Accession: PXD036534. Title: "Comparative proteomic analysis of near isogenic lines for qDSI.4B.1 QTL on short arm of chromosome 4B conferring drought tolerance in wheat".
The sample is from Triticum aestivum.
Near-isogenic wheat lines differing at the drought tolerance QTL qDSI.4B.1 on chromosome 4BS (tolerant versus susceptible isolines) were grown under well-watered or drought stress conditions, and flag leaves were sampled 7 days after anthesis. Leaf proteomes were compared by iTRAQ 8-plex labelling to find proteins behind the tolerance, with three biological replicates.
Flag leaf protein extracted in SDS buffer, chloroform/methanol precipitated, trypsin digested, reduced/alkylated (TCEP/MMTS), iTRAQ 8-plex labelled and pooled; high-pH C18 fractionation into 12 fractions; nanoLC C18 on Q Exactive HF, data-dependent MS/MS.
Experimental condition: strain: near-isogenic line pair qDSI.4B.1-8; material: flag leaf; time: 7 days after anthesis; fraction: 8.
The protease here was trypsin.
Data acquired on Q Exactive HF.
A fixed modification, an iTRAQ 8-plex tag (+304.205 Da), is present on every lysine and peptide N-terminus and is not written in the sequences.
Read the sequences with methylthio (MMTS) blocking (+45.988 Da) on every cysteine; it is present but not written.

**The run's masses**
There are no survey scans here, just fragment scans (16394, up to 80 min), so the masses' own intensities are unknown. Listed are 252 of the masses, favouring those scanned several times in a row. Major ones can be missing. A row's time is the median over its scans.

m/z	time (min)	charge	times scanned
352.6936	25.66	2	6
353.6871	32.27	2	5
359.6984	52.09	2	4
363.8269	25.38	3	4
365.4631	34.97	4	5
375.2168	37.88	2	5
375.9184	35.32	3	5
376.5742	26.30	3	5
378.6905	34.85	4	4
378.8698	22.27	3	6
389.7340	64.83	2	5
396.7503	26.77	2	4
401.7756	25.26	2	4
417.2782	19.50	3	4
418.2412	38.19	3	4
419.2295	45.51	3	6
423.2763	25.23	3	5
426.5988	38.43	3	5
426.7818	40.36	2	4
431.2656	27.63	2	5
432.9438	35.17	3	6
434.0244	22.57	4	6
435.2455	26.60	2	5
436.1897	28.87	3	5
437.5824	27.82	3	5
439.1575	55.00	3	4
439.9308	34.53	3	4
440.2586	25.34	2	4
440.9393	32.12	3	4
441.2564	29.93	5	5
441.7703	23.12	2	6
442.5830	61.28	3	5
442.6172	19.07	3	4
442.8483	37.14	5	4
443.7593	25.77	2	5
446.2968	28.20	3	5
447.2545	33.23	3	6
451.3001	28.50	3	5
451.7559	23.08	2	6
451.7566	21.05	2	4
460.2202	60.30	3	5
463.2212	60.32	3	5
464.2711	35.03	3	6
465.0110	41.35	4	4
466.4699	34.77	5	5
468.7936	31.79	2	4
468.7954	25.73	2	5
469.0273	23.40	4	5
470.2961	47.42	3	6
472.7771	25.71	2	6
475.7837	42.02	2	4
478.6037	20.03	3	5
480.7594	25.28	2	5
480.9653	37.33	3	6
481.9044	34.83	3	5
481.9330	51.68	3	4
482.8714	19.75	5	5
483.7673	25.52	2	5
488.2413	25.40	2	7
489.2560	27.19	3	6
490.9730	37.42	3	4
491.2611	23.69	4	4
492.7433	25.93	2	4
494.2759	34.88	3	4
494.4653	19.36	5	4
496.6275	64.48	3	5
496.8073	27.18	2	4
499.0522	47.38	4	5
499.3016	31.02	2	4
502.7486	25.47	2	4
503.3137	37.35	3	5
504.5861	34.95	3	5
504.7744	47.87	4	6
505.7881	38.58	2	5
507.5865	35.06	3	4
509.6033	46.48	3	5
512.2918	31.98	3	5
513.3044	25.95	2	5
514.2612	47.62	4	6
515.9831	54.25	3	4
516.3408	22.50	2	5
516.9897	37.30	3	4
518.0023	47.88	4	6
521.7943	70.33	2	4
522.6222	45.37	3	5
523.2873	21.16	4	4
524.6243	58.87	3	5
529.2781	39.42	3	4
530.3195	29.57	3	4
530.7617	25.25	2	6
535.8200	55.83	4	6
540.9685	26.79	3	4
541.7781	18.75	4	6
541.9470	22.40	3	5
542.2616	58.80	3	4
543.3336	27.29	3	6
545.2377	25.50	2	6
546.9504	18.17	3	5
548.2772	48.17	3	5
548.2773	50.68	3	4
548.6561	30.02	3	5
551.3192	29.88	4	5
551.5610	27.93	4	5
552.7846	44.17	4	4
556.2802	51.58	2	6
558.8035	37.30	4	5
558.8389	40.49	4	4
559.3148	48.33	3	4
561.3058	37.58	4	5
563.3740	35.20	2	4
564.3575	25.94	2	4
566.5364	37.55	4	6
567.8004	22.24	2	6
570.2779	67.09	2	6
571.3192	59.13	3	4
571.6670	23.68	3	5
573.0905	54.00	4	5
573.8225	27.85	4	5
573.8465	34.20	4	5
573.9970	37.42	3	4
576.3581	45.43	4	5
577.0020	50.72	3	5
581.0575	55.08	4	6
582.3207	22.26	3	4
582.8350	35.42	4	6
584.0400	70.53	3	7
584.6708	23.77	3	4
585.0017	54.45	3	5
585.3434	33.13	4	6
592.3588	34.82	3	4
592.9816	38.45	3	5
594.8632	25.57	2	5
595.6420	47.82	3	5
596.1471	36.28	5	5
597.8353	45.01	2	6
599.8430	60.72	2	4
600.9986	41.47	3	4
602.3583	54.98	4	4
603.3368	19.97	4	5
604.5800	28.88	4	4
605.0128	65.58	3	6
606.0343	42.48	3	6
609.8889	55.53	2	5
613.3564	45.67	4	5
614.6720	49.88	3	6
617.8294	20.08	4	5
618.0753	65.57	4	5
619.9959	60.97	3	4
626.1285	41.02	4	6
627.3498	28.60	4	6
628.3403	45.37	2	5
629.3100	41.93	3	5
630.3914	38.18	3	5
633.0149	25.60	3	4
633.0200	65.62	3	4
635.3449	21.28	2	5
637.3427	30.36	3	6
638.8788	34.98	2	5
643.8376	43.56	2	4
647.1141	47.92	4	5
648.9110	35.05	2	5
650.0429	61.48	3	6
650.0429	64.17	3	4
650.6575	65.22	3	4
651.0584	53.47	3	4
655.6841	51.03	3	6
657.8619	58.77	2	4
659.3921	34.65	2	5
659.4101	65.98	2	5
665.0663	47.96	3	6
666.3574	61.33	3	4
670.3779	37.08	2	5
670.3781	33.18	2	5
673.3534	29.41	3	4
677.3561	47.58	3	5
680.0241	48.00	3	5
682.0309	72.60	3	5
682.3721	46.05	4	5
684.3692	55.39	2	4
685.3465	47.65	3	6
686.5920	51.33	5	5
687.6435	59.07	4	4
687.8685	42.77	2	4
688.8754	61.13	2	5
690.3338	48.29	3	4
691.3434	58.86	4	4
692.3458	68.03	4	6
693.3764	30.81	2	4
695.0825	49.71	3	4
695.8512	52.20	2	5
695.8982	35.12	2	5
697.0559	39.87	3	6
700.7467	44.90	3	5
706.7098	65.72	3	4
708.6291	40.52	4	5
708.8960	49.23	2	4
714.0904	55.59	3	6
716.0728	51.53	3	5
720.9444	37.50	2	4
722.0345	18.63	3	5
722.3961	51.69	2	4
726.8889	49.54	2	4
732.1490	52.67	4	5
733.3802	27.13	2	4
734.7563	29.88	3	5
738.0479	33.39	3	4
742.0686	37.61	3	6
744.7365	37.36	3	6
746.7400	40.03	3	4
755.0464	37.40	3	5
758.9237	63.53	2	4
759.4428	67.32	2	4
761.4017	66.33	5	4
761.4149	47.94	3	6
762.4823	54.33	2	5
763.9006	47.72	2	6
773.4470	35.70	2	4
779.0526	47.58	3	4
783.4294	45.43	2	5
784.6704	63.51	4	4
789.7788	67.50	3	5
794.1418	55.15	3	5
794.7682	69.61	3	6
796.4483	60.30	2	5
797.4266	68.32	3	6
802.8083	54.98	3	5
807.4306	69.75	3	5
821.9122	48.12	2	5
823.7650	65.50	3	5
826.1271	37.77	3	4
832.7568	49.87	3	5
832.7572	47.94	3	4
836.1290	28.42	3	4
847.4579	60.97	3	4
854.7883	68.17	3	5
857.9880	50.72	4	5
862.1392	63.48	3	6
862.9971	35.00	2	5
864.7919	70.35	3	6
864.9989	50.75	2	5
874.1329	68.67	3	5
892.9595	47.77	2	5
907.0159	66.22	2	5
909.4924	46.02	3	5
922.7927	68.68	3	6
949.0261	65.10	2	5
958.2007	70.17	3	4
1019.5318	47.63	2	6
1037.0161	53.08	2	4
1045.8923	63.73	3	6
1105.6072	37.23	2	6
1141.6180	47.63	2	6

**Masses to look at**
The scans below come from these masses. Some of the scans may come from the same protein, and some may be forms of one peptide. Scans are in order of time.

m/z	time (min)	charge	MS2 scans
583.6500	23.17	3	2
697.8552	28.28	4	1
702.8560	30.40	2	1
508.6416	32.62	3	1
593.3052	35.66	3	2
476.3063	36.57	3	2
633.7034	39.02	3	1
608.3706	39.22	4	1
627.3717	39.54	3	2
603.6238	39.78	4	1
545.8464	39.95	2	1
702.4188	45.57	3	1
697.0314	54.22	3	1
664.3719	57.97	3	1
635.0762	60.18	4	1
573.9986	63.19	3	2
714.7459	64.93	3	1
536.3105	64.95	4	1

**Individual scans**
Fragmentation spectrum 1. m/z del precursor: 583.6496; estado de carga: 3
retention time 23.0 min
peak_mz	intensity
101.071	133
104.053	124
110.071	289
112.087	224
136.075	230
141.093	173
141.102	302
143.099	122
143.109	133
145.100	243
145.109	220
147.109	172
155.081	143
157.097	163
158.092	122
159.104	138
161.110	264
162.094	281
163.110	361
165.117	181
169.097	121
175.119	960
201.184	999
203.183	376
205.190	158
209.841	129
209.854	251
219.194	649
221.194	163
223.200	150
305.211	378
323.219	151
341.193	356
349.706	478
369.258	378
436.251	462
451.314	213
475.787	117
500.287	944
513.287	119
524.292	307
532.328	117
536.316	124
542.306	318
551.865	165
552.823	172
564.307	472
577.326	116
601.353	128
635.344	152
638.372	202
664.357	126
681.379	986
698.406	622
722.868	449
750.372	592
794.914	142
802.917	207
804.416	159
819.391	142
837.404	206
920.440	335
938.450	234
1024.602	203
Leading candidate: MQADSTLPAAQRR
Reliability: confident
Source protein: Uncharacterized protein (CFC21_006113, A0A9R1IVD6)
Labelled peaks: 101.071 immonium Q, 104.053 immonium M, 112.087 immonium R-NH3, 141.102 PA-CO internal, 158.092 y1-NH3, 169.097 PA internal, 175.119 y1, 305.211 tag ion, 341.193 y6-NH3(2+), 349.706 y6(2+), 436.251 b1, 500.287 y9(2+), 513.287 y4-NH3, 524.292 PAAQR internal, 536.316 a2, 564.307 b2, 601.353 y5, 635.344 b3, 681.379 y6-NH3, 698.406 y6, 750.372 b4, 819.391 b5-H2O, 837.404 b5, 920.440 b6-H2O, 938.450 b6

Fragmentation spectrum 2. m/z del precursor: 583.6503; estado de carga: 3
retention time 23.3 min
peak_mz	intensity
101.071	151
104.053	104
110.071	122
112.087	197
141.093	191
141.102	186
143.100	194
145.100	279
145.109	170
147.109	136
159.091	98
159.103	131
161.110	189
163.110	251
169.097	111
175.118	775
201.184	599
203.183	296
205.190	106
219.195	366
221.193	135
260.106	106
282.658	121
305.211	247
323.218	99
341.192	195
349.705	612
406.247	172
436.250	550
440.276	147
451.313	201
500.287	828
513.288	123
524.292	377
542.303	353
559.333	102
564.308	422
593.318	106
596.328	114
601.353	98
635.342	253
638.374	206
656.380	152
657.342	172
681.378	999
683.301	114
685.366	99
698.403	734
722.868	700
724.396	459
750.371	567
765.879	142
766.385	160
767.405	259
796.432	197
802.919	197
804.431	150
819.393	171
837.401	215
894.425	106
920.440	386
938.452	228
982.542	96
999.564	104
Same precursor as scan 1 and at about the same time. The peaks in common include that scan's b4, b5, b6, y1, y5, y6, y6(2+) and y9(2+).
Leading candidate: MQADSTLPAAQRR
Reliability: confident
Source protein: Uncharacterized protein (CFC21_006113, A0A9R1IVD6)
Labelled peaks: 101.071 immonium Q, 104.053 immonium M, 112.087 immonium R-NH3, 141.102 PA-CO internal, 169.097 PA internal, 175.118 y1, 305.211 tag ion, 341.192 y6-NH3(2+), 349.705 y6(2+), 406.247 y7(2+), 436.250 b1, 500.287 y9(2+), 513.288 y4-NH3, 524.292 PAAQR internal, 564.308 b2, 593.318 y11(2+), 601.353 y5, 635.342 b3, 657.342 y12(2+), 681.378 y6-NH3, 698.403 y6, 750.371 b4, 819.393 b5-H2O, 837.401 b5, 920.440 b6-H2O, 938.452 b6, 982.542 y9-NH3, 999.564 y9

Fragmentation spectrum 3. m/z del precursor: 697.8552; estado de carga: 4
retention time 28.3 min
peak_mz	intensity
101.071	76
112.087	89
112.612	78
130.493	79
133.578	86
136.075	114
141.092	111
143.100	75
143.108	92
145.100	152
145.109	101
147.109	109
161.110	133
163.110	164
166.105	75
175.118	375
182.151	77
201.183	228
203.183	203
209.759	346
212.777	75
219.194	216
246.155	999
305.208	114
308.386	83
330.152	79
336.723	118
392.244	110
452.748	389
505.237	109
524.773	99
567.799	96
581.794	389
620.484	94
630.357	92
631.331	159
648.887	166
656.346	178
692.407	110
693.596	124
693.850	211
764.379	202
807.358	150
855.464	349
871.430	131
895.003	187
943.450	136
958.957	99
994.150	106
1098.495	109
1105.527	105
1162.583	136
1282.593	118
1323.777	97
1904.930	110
Leading candidate: RWAADSGNVPERQPLSQSGSDAR
Reliability: probable
Source protein: SAP domain-containing protein (LOC123097449, A0A3B6JHY7)
Labelled peaks: 101.071 immonium Q, 112.087 immonium R-NH3, 175.118 y1, 246.155 y2, 452.748 b5(2+), 505.237 y5, 524.773 b7(2+), 581.794 b8(2+), 630.357 b2-NH3, 631.331 b9(2+), 693.596 prec-NH3(4+), 693.850 prec-NH3(4+)+i, 764.379 y14(2+), 807.358 y8, 1162.583 b8

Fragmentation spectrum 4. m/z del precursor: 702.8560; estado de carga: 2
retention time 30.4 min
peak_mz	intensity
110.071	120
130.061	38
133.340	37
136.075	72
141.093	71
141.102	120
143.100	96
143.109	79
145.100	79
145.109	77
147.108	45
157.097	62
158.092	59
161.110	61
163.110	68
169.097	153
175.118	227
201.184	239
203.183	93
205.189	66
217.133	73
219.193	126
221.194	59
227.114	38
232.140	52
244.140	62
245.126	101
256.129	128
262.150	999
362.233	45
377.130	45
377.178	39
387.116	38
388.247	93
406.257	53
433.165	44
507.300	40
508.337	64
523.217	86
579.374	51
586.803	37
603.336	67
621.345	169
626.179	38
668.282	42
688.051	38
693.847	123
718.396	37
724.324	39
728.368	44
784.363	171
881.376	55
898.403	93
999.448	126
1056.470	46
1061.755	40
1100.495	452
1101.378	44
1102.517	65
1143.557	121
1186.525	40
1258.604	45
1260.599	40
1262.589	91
Leading candidate: TTNPFYDSR
Reliability: confident
Source protein: Clathrin heavy chain (CFC21_077036, A0A9R1HU31)
Labelled peaks: 136.075 immonium Y, 158.092 y1-NH3, 175.118 y1, 244.140 y2-H2O, 245.126 y2-NH3, 262.150 y2, 377.178 y3, 406.257 b1, 507.300 b2, 523.217 y4-NH3, 603.336 b3-H2O, 621.345 b3, 693.847 prec-H2O(2+), 718.396 b4, 784.363 y6, 881.376 y7-NH3, 898.403 y7, 999.448 y8, 1143.557 b7

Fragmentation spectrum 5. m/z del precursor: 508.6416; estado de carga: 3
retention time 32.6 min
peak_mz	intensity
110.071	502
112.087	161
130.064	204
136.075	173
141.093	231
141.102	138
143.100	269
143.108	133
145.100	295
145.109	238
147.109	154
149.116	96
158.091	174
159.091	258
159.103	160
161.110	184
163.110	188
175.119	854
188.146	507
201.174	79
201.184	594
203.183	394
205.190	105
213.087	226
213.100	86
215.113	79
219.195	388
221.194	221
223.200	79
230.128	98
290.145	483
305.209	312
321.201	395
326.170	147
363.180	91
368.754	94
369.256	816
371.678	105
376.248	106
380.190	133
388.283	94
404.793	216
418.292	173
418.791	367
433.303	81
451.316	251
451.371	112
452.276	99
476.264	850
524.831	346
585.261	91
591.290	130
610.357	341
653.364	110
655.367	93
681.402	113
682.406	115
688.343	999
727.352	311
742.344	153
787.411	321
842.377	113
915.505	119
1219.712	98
Leading candidate: KVPDIMGR
Reliability: confident
Source protein: Pseudouridine synthase I TruA alpha/beta domain-containing protein (CFC21_083939, A0A9R1I8W5)
Labelled peaks: 112.087 immonium R-NH3, 158.091 y1-NH3, 175.119 y1, 215.113 y2-NH3, 305.209 tag ion, 326.170 PDI internal, 363.180 y3, 369.256 b1(2+), 418.791 b2(2+), 476.264 y4, 524.831 b4(2+), 591.290 y5, 688.343 y6, 787.411 y7

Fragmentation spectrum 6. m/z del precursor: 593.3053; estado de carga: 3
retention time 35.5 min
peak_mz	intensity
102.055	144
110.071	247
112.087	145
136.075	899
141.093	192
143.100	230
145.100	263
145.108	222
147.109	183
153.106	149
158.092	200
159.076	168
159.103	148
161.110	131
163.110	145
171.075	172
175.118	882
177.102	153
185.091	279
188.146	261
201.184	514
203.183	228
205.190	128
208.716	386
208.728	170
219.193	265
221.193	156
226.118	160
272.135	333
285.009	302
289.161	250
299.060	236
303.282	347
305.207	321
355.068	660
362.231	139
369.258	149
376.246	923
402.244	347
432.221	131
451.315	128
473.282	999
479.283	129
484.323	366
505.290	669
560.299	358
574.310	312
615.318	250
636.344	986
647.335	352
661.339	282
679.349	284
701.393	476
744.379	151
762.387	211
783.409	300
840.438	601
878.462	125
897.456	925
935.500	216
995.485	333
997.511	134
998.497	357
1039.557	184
Leading candidate: AESSTTGGFYAINR
Reliability: confident
Source protein: Clathrin heavy chain (CFC21_077036, A0A9R1HU31)
Labelled peaks: 102.055 immonium E, 112.087 immonium R-NH3, 136.075 immonium Y, 158.092 y1-NH3, 159.076 TG internal, 175.118 y1, 272.135 y2-NH3, 289.161 y2, 376.246 b1, 402.244 y3, 473.282 y4, 505.290 b2, 574.310 b3-H2O, 636.344 y5, 661.339 b4-H2O, 679.349 b4, 762.387 b5-H2O, 783.409 y6, 840.438 y7, 897.456 y8, 995.485 b8, 998.497 y9

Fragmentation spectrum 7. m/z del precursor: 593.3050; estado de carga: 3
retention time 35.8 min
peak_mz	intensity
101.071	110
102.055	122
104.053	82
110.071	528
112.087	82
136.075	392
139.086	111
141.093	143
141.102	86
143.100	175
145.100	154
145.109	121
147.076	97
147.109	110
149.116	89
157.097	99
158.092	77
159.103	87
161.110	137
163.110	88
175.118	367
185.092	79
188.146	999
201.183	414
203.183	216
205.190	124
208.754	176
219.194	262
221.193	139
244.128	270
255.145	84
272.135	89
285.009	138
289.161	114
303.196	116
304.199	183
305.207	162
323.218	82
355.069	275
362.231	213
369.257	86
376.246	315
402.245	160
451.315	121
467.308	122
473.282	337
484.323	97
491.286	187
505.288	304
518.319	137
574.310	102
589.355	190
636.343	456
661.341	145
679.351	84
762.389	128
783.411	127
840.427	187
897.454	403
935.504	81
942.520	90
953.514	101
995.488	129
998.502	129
The same precursor as scan 6 and at about the same time. Recurring here: scan 6's y2, y3, y4, y5, y6, y7, y8 and y9.
Leading candidate: AESSTTGGFYAINR
Reliability: confident
Source protein: Clathrin heavy chain (CFC21_077036, A0A9R1HU31)
Labelled peaks: 102.055 immonium E, 112.087 immonium R-NH3, 136.075 immonium Y, 158.092 y1-NH3, 175.118 y1, 272.135 y2-NH3, 289.161 y2, 376.246 b1, 402.245 y3, 473.282 y4, 505.288 b2, 574.310 b3-H2O, 636.343 y5, 661.341 b4-H2O, 679.351 b4, 762.389 b5-H2O, 783.411 y6, 840.427 y7, 897.454 y8, 995.488 b8, 998.502 y9

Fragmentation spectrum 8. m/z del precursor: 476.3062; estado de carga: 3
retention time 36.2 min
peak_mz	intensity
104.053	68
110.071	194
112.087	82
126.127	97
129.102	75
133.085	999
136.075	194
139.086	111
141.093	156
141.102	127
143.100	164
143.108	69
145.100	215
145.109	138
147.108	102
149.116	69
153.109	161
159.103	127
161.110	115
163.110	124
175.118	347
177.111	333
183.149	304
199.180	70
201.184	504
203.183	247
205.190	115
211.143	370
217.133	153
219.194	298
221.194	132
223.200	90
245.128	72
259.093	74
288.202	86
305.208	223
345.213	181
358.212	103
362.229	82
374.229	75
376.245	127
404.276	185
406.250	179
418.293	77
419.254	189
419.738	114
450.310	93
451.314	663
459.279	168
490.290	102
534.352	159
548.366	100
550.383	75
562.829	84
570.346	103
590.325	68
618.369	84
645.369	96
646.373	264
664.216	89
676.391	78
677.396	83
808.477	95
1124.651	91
Leading candidate: unidentified

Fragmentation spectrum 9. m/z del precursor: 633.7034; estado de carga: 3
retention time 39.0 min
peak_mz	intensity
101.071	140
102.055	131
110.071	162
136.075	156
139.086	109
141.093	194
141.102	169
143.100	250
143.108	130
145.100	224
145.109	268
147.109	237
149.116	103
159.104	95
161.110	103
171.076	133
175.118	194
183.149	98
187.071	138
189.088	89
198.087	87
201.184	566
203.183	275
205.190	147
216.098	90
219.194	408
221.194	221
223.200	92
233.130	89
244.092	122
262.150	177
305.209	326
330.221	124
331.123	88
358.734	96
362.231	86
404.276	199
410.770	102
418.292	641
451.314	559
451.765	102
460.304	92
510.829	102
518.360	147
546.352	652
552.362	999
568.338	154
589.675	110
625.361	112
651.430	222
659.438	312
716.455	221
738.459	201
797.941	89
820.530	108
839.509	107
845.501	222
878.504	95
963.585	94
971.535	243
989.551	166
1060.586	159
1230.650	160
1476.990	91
Leading candidate: IQLGEGSATSVTK
Reliability: confident
Source protein: a variant or close relative of Uncharacterized protein (CFC21_006113, A0A9R1IVD6)
Labelled peaks: 101.071 immonium Q, 102.055 immonium E, 198.087 GSA-H2O internal, 216.098 GSA internal, 244.092 GEG internal, 305.209 tag ion, 331.123 GEGS internal, 418.292 b1, 451.314 y1, 518.360 a2, 546.352 b2, 552.362 y2, 651.430 y3, 659.438 b3, 716.455 b4, 738.459 y4, 839.509 y5, 845.501 b5, 971.535 b7-H2O, 989.551 b7, 1060.586 b8, 1230.650 b10-H2O

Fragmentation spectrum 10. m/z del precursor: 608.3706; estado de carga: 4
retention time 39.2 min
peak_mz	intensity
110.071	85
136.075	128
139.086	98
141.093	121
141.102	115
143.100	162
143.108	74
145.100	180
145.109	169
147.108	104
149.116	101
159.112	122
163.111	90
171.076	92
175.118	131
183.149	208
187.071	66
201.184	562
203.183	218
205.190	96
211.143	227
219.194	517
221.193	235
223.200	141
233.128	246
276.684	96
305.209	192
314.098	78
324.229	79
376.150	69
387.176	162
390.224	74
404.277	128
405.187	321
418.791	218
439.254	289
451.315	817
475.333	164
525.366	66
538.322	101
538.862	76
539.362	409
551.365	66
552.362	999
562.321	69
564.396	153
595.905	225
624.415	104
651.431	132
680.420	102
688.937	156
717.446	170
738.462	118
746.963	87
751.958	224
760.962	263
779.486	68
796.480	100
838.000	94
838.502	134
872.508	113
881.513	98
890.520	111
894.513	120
Against scan 9, the neutral mass is about 531.36 Da heavier. Shared peaks include that scan's y1, y2, y3 and y4.
Leading candidate: VKIQLGEGSATSVTK
Reliability: confident
Source protein: a variant or close relative of Uncharacterized protein (CFC21_006113, A0A9R1IVD6)
Labelled peaks: 187.071 GE internal, 276.684 y2(2+), 305.209 tag ion, 404.277 b1, 418.791 b2(2+), 451.315 y1, 475.333 b3(2+), 539.362 b4(2+), 552.362 y2, 595.905 b5(2+), 624.415 b6(2+), 651.431 y3, 680.420 b7-NH3(2+), 688.937 b7(2+), 717.446 b8(2+), 738.462 y4, 751.958 b9-H2O(2+), 760.962 b9(2+), 796.480 b10(2+), 838.000 b11-H2O(2+), 838.502 b11-H2O(2+)+i, 881.513 b12-H2O(2+), 890.520 b12(2+)

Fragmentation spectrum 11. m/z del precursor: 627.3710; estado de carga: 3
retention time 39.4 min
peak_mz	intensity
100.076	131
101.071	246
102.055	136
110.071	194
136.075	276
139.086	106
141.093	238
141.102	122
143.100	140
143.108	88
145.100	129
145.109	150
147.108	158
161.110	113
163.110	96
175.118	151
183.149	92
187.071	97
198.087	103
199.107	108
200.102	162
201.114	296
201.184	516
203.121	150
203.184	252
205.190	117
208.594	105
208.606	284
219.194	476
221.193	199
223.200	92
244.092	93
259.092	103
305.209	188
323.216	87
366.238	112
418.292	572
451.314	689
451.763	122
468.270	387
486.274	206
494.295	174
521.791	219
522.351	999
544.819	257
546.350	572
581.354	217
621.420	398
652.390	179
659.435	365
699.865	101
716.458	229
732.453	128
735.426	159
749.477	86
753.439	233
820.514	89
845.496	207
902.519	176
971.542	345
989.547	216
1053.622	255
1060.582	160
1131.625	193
Leading candidate: IQLGEGSAAQVAK
Reliability: confident
Source protein: Uncharacterized protein (CFC21_006113, A0A9R1IVD6)
Labelled peaks: 101.071 immonium Q, 102.055 immonium E, 244.092 GEG internal, 305.209 tag ion, 418.292 b1, 451.314 y1, 522.351 y2, 546.350 b2, 621.420 y3, 659.435 b3, 716.458 b4, 732.453 y4-NH3, 749.477 y4, 820.514 y5, 845.496 b5, 902.519 b6, 971.542 b7-H2O, 989.547 b7, 1060.582 b8, 1131.625 b9

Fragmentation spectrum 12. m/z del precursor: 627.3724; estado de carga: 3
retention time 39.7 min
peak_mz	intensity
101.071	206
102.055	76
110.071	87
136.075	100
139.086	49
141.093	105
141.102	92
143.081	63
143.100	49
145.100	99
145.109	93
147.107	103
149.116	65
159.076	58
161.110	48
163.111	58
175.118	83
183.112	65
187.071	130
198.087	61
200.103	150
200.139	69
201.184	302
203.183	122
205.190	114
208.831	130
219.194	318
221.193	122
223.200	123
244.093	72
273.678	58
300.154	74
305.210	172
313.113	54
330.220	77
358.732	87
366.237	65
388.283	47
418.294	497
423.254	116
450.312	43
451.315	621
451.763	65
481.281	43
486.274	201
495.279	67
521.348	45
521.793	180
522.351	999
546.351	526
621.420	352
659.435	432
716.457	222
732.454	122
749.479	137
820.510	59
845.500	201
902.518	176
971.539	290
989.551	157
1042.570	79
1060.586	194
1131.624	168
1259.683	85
Same precursor as scan 11 and at about the same time. The peaks in common include that scan's b7, b8, b9, y1, y2, y3, y4 and y5.
Leading candidate: IQLGEGSAAQVAK
Reliability: confident
Source protein: Uncharacterized protein (CFC21_006113, A0A9R1IVD6)
Labelled peaks: 101.071 immonium Q, 102.055 immonium E, 143.081 AA internal, 159.076 SA internal, 187.071 GE internal, 200.103 AQ internal, 244.093 GEG internal, 300.154 LGE internal, 305.210 tag ion, 418.294 b1, 451.315 y1, 481.281 y7-NH3(2+), 522.351 y2, 546.351 b2, 621.420 y3, 659.435 b3, 716.457 b4, 732.454 y4-NH3, 749.479 y4, 820.510 y5, 845.500 b5, 902.518 b6, 971.539 b7-H2O, 989.551 b7, 1042.570 b8-H2O, 1060.586 b8, 1131.624 b9, 1259.683 b10

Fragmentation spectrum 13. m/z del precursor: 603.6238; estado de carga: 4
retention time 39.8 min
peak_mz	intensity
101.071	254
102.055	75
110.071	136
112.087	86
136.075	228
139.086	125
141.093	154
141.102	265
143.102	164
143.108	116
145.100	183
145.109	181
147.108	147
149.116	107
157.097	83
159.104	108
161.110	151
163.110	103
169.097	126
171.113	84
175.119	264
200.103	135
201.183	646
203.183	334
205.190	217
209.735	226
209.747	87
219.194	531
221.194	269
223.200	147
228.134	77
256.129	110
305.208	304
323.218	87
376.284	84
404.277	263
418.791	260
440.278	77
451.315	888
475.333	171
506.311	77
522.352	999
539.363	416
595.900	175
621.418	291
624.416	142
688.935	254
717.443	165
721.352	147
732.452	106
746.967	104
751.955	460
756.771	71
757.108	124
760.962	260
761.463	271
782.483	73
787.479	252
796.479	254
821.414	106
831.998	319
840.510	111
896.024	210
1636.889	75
Against scan 12, the neutral mass is about 531.37 Da heavier. Shared peaks include scan 12's y1, y2 and y3.
Leading candidate: VKIQLGEGSAAQVAK
Reliability: confident
Source protein: Uncharacterized protein (CFC21_006113, A0A9R1IVD6)
Labelled peaks: 101.071 immonium Q, 102.055 immonium E, 171.113 LG internal, 200.103 AQ internal, 228.134 QV internal, 305.208 tag ion, 376.284 a1, 404.277 b1, 418.791 b2(2+), 451.315 y1, 475.333 b3(2+), 522.352 y2, 539.363 b4(2+), 595.900 b5(2+), 621.418 y3, 624.416 b6(2+), 688.935 b7(2+), 717.443 b8(2+), 732.452 y4-NH3, 751.955 b9-H2O(2+), 760.962 b9(2+), 761.463 b9(2+)+i, 787.479 b10-H2O(2+), 796.479 b10(2+), 831.998 b11(2+), 896.024 b12(2+)

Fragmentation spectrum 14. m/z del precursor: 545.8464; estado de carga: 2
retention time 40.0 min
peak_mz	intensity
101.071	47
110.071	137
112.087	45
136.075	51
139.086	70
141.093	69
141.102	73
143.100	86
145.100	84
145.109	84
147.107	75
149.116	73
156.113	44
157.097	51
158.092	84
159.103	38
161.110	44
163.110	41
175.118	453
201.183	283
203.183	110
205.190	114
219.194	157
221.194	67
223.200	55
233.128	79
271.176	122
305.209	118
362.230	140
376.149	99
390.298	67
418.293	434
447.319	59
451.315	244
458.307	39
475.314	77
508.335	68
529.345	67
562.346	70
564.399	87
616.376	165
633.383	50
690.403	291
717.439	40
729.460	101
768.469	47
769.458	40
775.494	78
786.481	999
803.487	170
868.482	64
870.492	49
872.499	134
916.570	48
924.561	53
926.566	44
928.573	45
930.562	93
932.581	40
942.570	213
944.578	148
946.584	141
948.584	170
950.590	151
Leading candidate: GLSAGLLR
Reliability: confident
Source protein: Uncharacterized protein (CFC21_006113, A0A9R1IVD6)
Labelled peaks: 112.087 immonium R-NH3, 158.092 y1-NH3, 175.118 y1, 271.176 y2-NH3, 305.209 tag ion, 362.230 b1, 447.319 a2, 458.307 y4, 475.314 b2, 529.345 y5, 562.346 b3, 616.376 y6, 633.383 b4, 690.403 b5, 729.460 y7, 775.494 a6, 803.487 b6, 916.570 b7

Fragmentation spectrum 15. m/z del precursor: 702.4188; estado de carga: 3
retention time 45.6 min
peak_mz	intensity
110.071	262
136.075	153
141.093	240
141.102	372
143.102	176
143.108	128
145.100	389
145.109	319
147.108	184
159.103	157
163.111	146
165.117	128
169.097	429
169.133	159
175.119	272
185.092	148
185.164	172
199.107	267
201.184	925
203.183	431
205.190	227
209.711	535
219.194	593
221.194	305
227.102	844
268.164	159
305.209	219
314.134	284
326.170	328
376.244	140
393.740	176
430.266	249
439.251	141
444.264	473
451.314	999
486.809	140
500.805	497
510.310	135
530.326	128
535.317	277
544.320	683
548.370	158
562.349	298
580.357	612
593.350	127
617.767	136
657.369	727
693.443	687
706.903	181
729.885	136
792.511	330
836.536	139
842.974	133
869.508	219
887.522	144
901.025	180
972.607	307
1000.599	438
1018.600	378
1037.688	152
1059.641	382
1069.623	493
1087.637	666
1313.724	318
Leading candidate: RVPETLSPEVLEK
Reliability: confident
Source protein: NAD(P)H dehydrogenase (quinone) (LOC123043477, A0A3B5XXJ2)
Labelled peaks: 185.092 SP internal, 199.107 PE-CO internal, 227.102 PE internal, 305.209 tag ion, 314.134 SPE internal, 326.170 VPE internal, 393.740 b4(2+), 439.251 PEVL internal, 444.264 b5(2+), 451.314 y1, 500.805 b6(2+), 535.317 b7-H2O(2+), 544.320 b7(2+), 562.349 y2-H2O, 580.357 y2, 657.369 b9(2+), 693.443 y3, 706.903 b10(2+), 792.511 y4, 869.508 b5-H2O, 887.522 b5, 972.607 a6, 1000.599 b6, 1018.600 y6, 1059.641 a7, 1069.623 b7-H2O, 1087.637 b7, 1313.724 b9

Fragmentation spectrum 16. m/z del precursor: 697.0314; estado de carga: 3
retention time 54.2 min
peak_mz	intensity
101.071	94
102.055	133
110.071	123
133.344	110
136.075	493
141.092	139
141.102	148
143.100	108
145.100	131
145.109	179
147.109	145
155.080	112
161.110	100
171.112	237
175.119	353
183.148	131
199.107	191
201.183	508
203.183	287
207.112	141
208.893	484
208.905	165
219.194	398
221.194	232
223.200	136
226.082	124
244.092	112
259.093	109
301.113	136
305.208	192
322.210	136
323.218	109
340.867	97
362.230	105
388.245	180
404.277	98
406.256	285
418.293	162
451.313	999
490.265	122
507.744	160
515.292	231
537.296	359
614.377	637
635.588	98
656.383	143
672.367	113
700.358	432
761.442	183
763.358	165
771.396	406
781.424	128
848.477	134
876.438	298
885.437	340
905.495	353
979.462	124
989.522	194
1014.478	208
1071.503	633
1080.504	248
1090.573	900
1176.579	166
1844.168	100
Leading candidate: TMYANEGLGSFYK
Reliability: confident
Source protein: Uncharacterized protein (CFC21_006113, A0A9R1IVD6)
Labelled peaks: 102.055 immonium E, 136.075 immonium Y, 301.113 NEG internal, 305.208 tag ion, 406.256 b1, 451.313 y1, 537.296 b2, 614.377 y2, 672.367 a3, 700.358 b3, 761.442 y3, 771.396 b4, 848.477 y4, 885.437 b5, 905.495 y5, 1014.478 b6, 1071.503 b7
Probably co-isolated: TLLCVPATAR (2+), giving 175.119 y1, 515.292 y5, 781.424 b4, 876.438 y8, 989.522 y9

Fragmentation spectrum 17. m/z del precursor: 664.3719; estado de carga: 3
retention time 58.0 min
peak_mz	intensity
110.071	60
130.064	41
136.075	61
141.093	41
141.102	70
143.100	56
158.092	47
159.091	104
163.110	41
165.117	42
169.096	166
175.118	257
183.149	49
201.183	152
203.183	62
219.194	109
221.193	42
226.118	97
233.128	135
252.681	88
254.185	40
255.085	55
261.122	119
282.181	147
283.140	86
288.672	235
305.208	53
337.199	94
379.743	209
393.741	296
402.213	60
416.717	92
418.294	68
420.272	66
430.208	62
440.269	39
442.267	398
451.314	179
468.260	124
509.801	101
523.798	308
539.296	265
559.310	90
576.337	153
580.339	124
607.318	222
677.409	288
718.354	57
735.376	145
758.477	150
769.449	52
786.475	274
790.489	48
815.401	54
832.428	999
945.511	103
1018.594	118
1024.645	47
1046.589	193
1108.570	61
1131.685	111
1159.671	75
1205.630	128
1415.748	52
Leading candidate: RDPLPYLPQGFVER
Reliability: confident
Source protein: Hydroquinone glucosyltransferase, putative, expressed (HGT_1, A0A9R1JR98)
Labelled peaks: 136.075 immonium Y, 158.092 y1-NH3, 175.118 y1, 226.118 PQ internal, 233.128 PY-CO internal, 261.122 PY internal, 283.140 PQG internal, 288.672 b2(2+), 337.199 b3(2+), 393.741 b4(2+), 416.717 y7(2+), 430.208 PQGF internal, 442.267 b5(2+), 523.798 b6(2+), 559.310 b2-NH3, 576.337 b2, 580.339 b7(2+), 607.318 y5, 718.354 y6-NH3, 735.376 y6, 758.477 a4, 769.449 b4-NH3, 786.475 b4, 815.401 y7-NH3, 832.428 y7, 945.511 y8, 1018.594 a6, 1046.589 b6, 1108.570 y9, 1131.685 a7, 1159.671 b7, 1205.630 y10

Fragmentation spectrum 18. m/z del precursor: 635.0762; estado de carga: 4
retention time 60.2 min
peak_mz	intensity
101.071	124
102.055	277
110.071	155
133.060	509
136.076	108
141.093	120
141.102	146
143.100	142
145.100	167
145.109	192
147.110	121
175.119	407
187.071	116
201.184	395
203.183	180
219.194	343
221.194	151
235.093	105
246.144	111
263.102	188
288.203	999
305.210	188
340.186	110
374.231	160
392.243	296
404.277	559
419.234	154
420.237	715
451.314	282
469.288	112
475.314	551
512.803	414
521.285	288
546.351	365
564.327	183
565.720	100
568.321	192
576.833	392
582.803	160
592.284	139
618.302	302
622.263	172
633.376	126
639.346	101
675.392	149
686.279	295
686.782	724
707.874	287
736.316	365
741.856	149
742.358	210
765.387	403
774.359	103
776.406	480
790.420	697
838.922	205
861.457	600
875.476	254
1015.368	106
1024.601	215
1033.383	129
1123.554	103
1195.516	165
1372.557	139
Leading candidate: VAAEDAFDCLQSGSVSKR
Reliability: confident
Source protein: Outer envelope pore protein 16, chloroplastic (LOC123187066, A0A3B5XU15)
Labelled peaks: 101.071 immonium Q, 102.055 immonium E, 175.119 y1, 305.210 tag ion, 404.277 b1, 469.288 y6(2+), 475.314 b2, 512.803 y7(2+), 546.351 b3, 568.321 y8-NH3(2+), 576.833 y8(2+), 633.376 y9(2+), 675.392 b4, 707.874 y10(2+), 765.387 y11(2+), 790.420 b5, 838.922 y12(2+), 861.457 b6, 1024.601 y7, 1123.554 b8

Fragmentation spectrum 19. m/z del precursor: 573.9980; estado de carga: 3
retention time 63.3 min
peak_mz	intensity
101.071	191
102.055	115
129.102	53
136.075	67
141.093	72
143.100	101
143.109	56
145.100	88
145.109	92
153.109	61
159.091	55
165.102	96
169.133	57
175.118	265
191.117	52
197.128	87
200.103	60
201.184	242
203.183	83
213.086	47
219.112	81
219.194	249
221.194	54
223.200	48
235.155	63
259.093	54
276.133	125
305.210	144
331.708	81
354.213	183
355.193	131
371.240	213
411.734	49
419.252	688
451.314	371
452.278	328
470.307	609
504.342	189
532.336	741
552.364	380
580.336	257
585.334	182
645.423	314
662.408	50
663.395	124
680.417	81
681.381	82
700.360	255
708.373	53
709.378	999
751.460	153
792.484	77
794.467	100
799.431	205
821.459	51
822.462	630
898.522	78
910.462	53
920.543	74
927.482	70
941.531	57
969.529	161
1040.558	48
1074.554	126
Leading candidate: FQELFAQTK
Reliability: confident
Source protein: Clathrin heavy chain (CFC21_077036, A0A9R1HU31)
Labelled peaks: 101.071 immonium Q, 102.055 immonium E, 305.210 tag ion, 331.708 y3-H2O(2+), 451.314 y1, 452.278 b1, 552.364 y2, 580.336 b2, 662.408 y3-H2O, 663.395 y3-NH3, 680.417 y3, 681.381 a3, 709.378 b3, 751.460 y4, 794.467 a4, 822.462 b4, 898.522 y5, 941.531 a5, 969.529 b5, 1040.558 b6

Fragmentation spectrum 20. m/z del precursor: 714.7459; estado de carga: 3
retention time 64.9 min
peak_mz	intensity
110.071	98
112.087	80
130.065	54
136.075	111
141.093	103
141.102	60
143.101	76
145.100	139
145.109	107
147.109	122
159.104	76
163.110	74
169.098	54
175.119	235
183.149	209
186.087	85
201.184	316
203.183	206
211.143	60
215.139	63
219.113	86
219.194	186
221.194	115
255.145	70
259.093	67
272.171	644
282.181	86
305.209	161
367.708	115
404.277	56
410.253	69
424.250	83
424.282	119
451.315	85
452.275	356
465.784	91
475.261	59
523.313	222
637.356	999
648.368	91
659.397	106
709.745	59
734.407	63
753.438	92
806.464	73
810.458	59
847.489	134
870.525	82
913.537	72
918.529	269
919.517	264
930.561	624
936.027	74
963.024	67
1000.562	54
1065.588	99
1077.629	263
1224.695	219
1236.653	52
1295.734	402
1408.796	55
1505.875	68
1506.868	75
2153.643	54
Leading candidate: FANPIAFFPKEPR
Reliability: confident
Source protein: Pollen allergen Phl p 11 (CFC21_009199, A0A9R1DHX8)
Labelled peaks: 112.087 immonium R-NH3, 175.119 y1, 183.149 PI-CO internal, 186.087 AN internal, 211.143 PI internal, 219.113 AF internal, 255.145 y2-NH3, 272.171 y2, 282.181 PIA internal, 305.209 tag ion, 424.282 a1, 452.275 b1, 465.784 y5(2+), 523.313 b2, 637.356 b3, 648.368 y8(2+), 659.397 PKE internal, 734.407 b4, 753.438 y10(2+), 806.464 FPKE internal, 810.458 y11(2+), 847.489 b5, 913.537 y5-NH3, 918.529 b6, 930.561 y5, 936.027 b11(2+), 1065.588 b7, 1077.629 y6, 1224.695 y7, 1295.734 y8, 1505.875 y10, 1506.868 y10+i

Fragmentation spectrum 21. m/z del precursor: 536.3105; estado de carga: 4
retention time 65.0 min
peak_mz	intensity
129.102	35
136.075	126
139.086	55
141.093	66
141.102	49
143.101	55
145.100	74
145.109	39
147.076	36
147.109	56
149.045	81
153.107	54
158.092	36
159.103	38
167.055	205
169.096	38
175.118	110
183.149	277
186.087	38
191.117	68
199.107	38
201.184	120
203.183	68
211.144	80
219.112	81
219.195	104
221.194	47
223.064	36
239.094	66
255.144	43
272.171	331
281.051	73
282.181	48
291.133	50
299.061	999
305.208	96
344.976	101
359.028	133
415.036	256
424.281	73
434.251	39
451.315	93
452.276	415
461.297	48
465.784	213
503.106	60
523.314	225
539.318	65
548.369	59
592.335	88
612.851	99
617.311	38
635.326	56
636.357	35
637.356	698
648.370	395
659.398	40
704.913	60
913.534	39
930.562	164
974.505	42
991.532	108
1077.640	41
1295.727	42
The same neutral mass as scan 20, in a different charge state and at about the same time. Shared peaks include that scan's b3, y1, y2, y5, y5(2+), y6, y8 and y8(2+).
Leading candidate: FANPIAFFPKEPR
Reliability: confident
Source protein: Pollen allergen Phl p 11 (CFC21_009199, A0A9R1DHX8)
Labelled peaks: 158.092 y1-NH3, 175.118 y1, 183.149 PI-CO internal, 186.087 AN internal, 191.117 AF-CO internal, 211.144 PI internal, 219.112 AF internal, 255.144 y2-NH3, 272.171 y2, 282.181 PIA internal, 424.281 a1, 452.276 b1, 465.784 y5(2+), 523.314 b2, 539.318 y6(2+), 612.851 y7(2+), 637.356 b3, 648.370 y8(2+), 659.398 PKE internal, 704.913 y9(2+), 913.534 y5-NH3, 930.562 y5, 1077.640 y6, 1295.727 y8

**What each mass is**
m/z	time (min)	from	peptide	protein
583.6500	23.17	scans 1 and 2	MQADSTLPAAQRR	Uncharacterized protein (A0A9R1IVD6)
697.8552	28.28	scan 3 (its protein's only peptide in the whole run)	RWAADSGNVPERQPLSQSGSDAR	SAP domain-containing protein (A0A3B6JHY7) (rests on one peptide)
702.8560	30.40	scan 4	TTNPFYDSR	Clathrin heavy chain (A0A9R1HU31)
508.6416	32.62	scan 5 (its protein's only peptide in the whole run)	KVPDIMGR	Pseudouridine synthase I TruA alpha/beta domain-containing protein (A0A9R1I8W5) (rests on one peptide)
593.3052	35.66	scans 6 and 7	AESSTTGGFYAINR	Clathrin heavy chain (A0A9R1HU31)
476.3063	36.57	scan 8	not assigned	-
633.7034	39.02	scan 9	IQLGEGSATSVTK	a variant or close relative of Uncharacterized protein (A0A9R1IVD6)
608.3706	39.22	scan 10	VKIQLGEGSATSVTK	a variant or close relative of Uncharacterized protein (A0A9R1IVD6)
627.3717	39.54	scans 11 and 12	IQLGEGSAAQVAK	Uncharacterized protein (A0A9R1IVD6)
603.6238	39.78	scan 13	VKIQLGEGSAAQVAK	Uncharacterized protein (A0A9R1IVD6)
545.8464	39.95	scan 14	GLSAGLLR	Uncharacterized protein (A0A9R1IVD6)
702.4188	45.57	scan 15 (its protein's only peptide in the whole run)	RVPETLSPEVLEK	NAD(P)H dehydrogenase (quinone) (A0A3B5XXJ2) (rests on one peptide)
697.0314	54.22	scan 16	TMYANEGLGSFYK	Uncharacterized protein (A0A9R1IVD6)
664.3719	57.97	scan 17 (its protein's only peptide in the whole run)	RDPLPYLPQGFVER	Hydroquinone glucosyltransferase, putative, expressed (A0A9R1JR98) (rests on one peptide)
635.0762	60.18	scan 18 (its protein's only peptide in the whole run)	VAAEDAFDCLQSGSVSKR	Outer envelope pore protein 16, chloroplastic (A0A3B5XU15) (rests on one peptide)
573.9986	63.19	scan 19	FQELFAQTK	Clathrin heavy chain (A0A9R1HU31)
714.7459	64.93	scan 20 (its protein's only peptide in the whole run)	FANPIAFFPKEPR	Pollen allergen Phl p 11 (A0A9R1DHX8) (rests on one peptide)
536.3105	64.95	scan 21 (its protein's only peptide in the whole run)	FANPIAFFPKEPR	Pollen allergen Phl p 11 (A0A9R1DHX8) (rests on one peptide)

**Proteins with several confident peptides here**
- Scans 1, 2, 9, 10, 11, 12, 13, 14 and 16: 7 peptides of Uncharacterized protein (CFC21_006113, A0A9R1IVD6) or of its close relatives.
- Scans 4, 6, 7 and 19: 3 peptides of Clathrin heavy chain (CFC21_077036, A0A9R1HU31). These scans cover residues 320-333, 381-389 and 909-917 of its 1708 residues.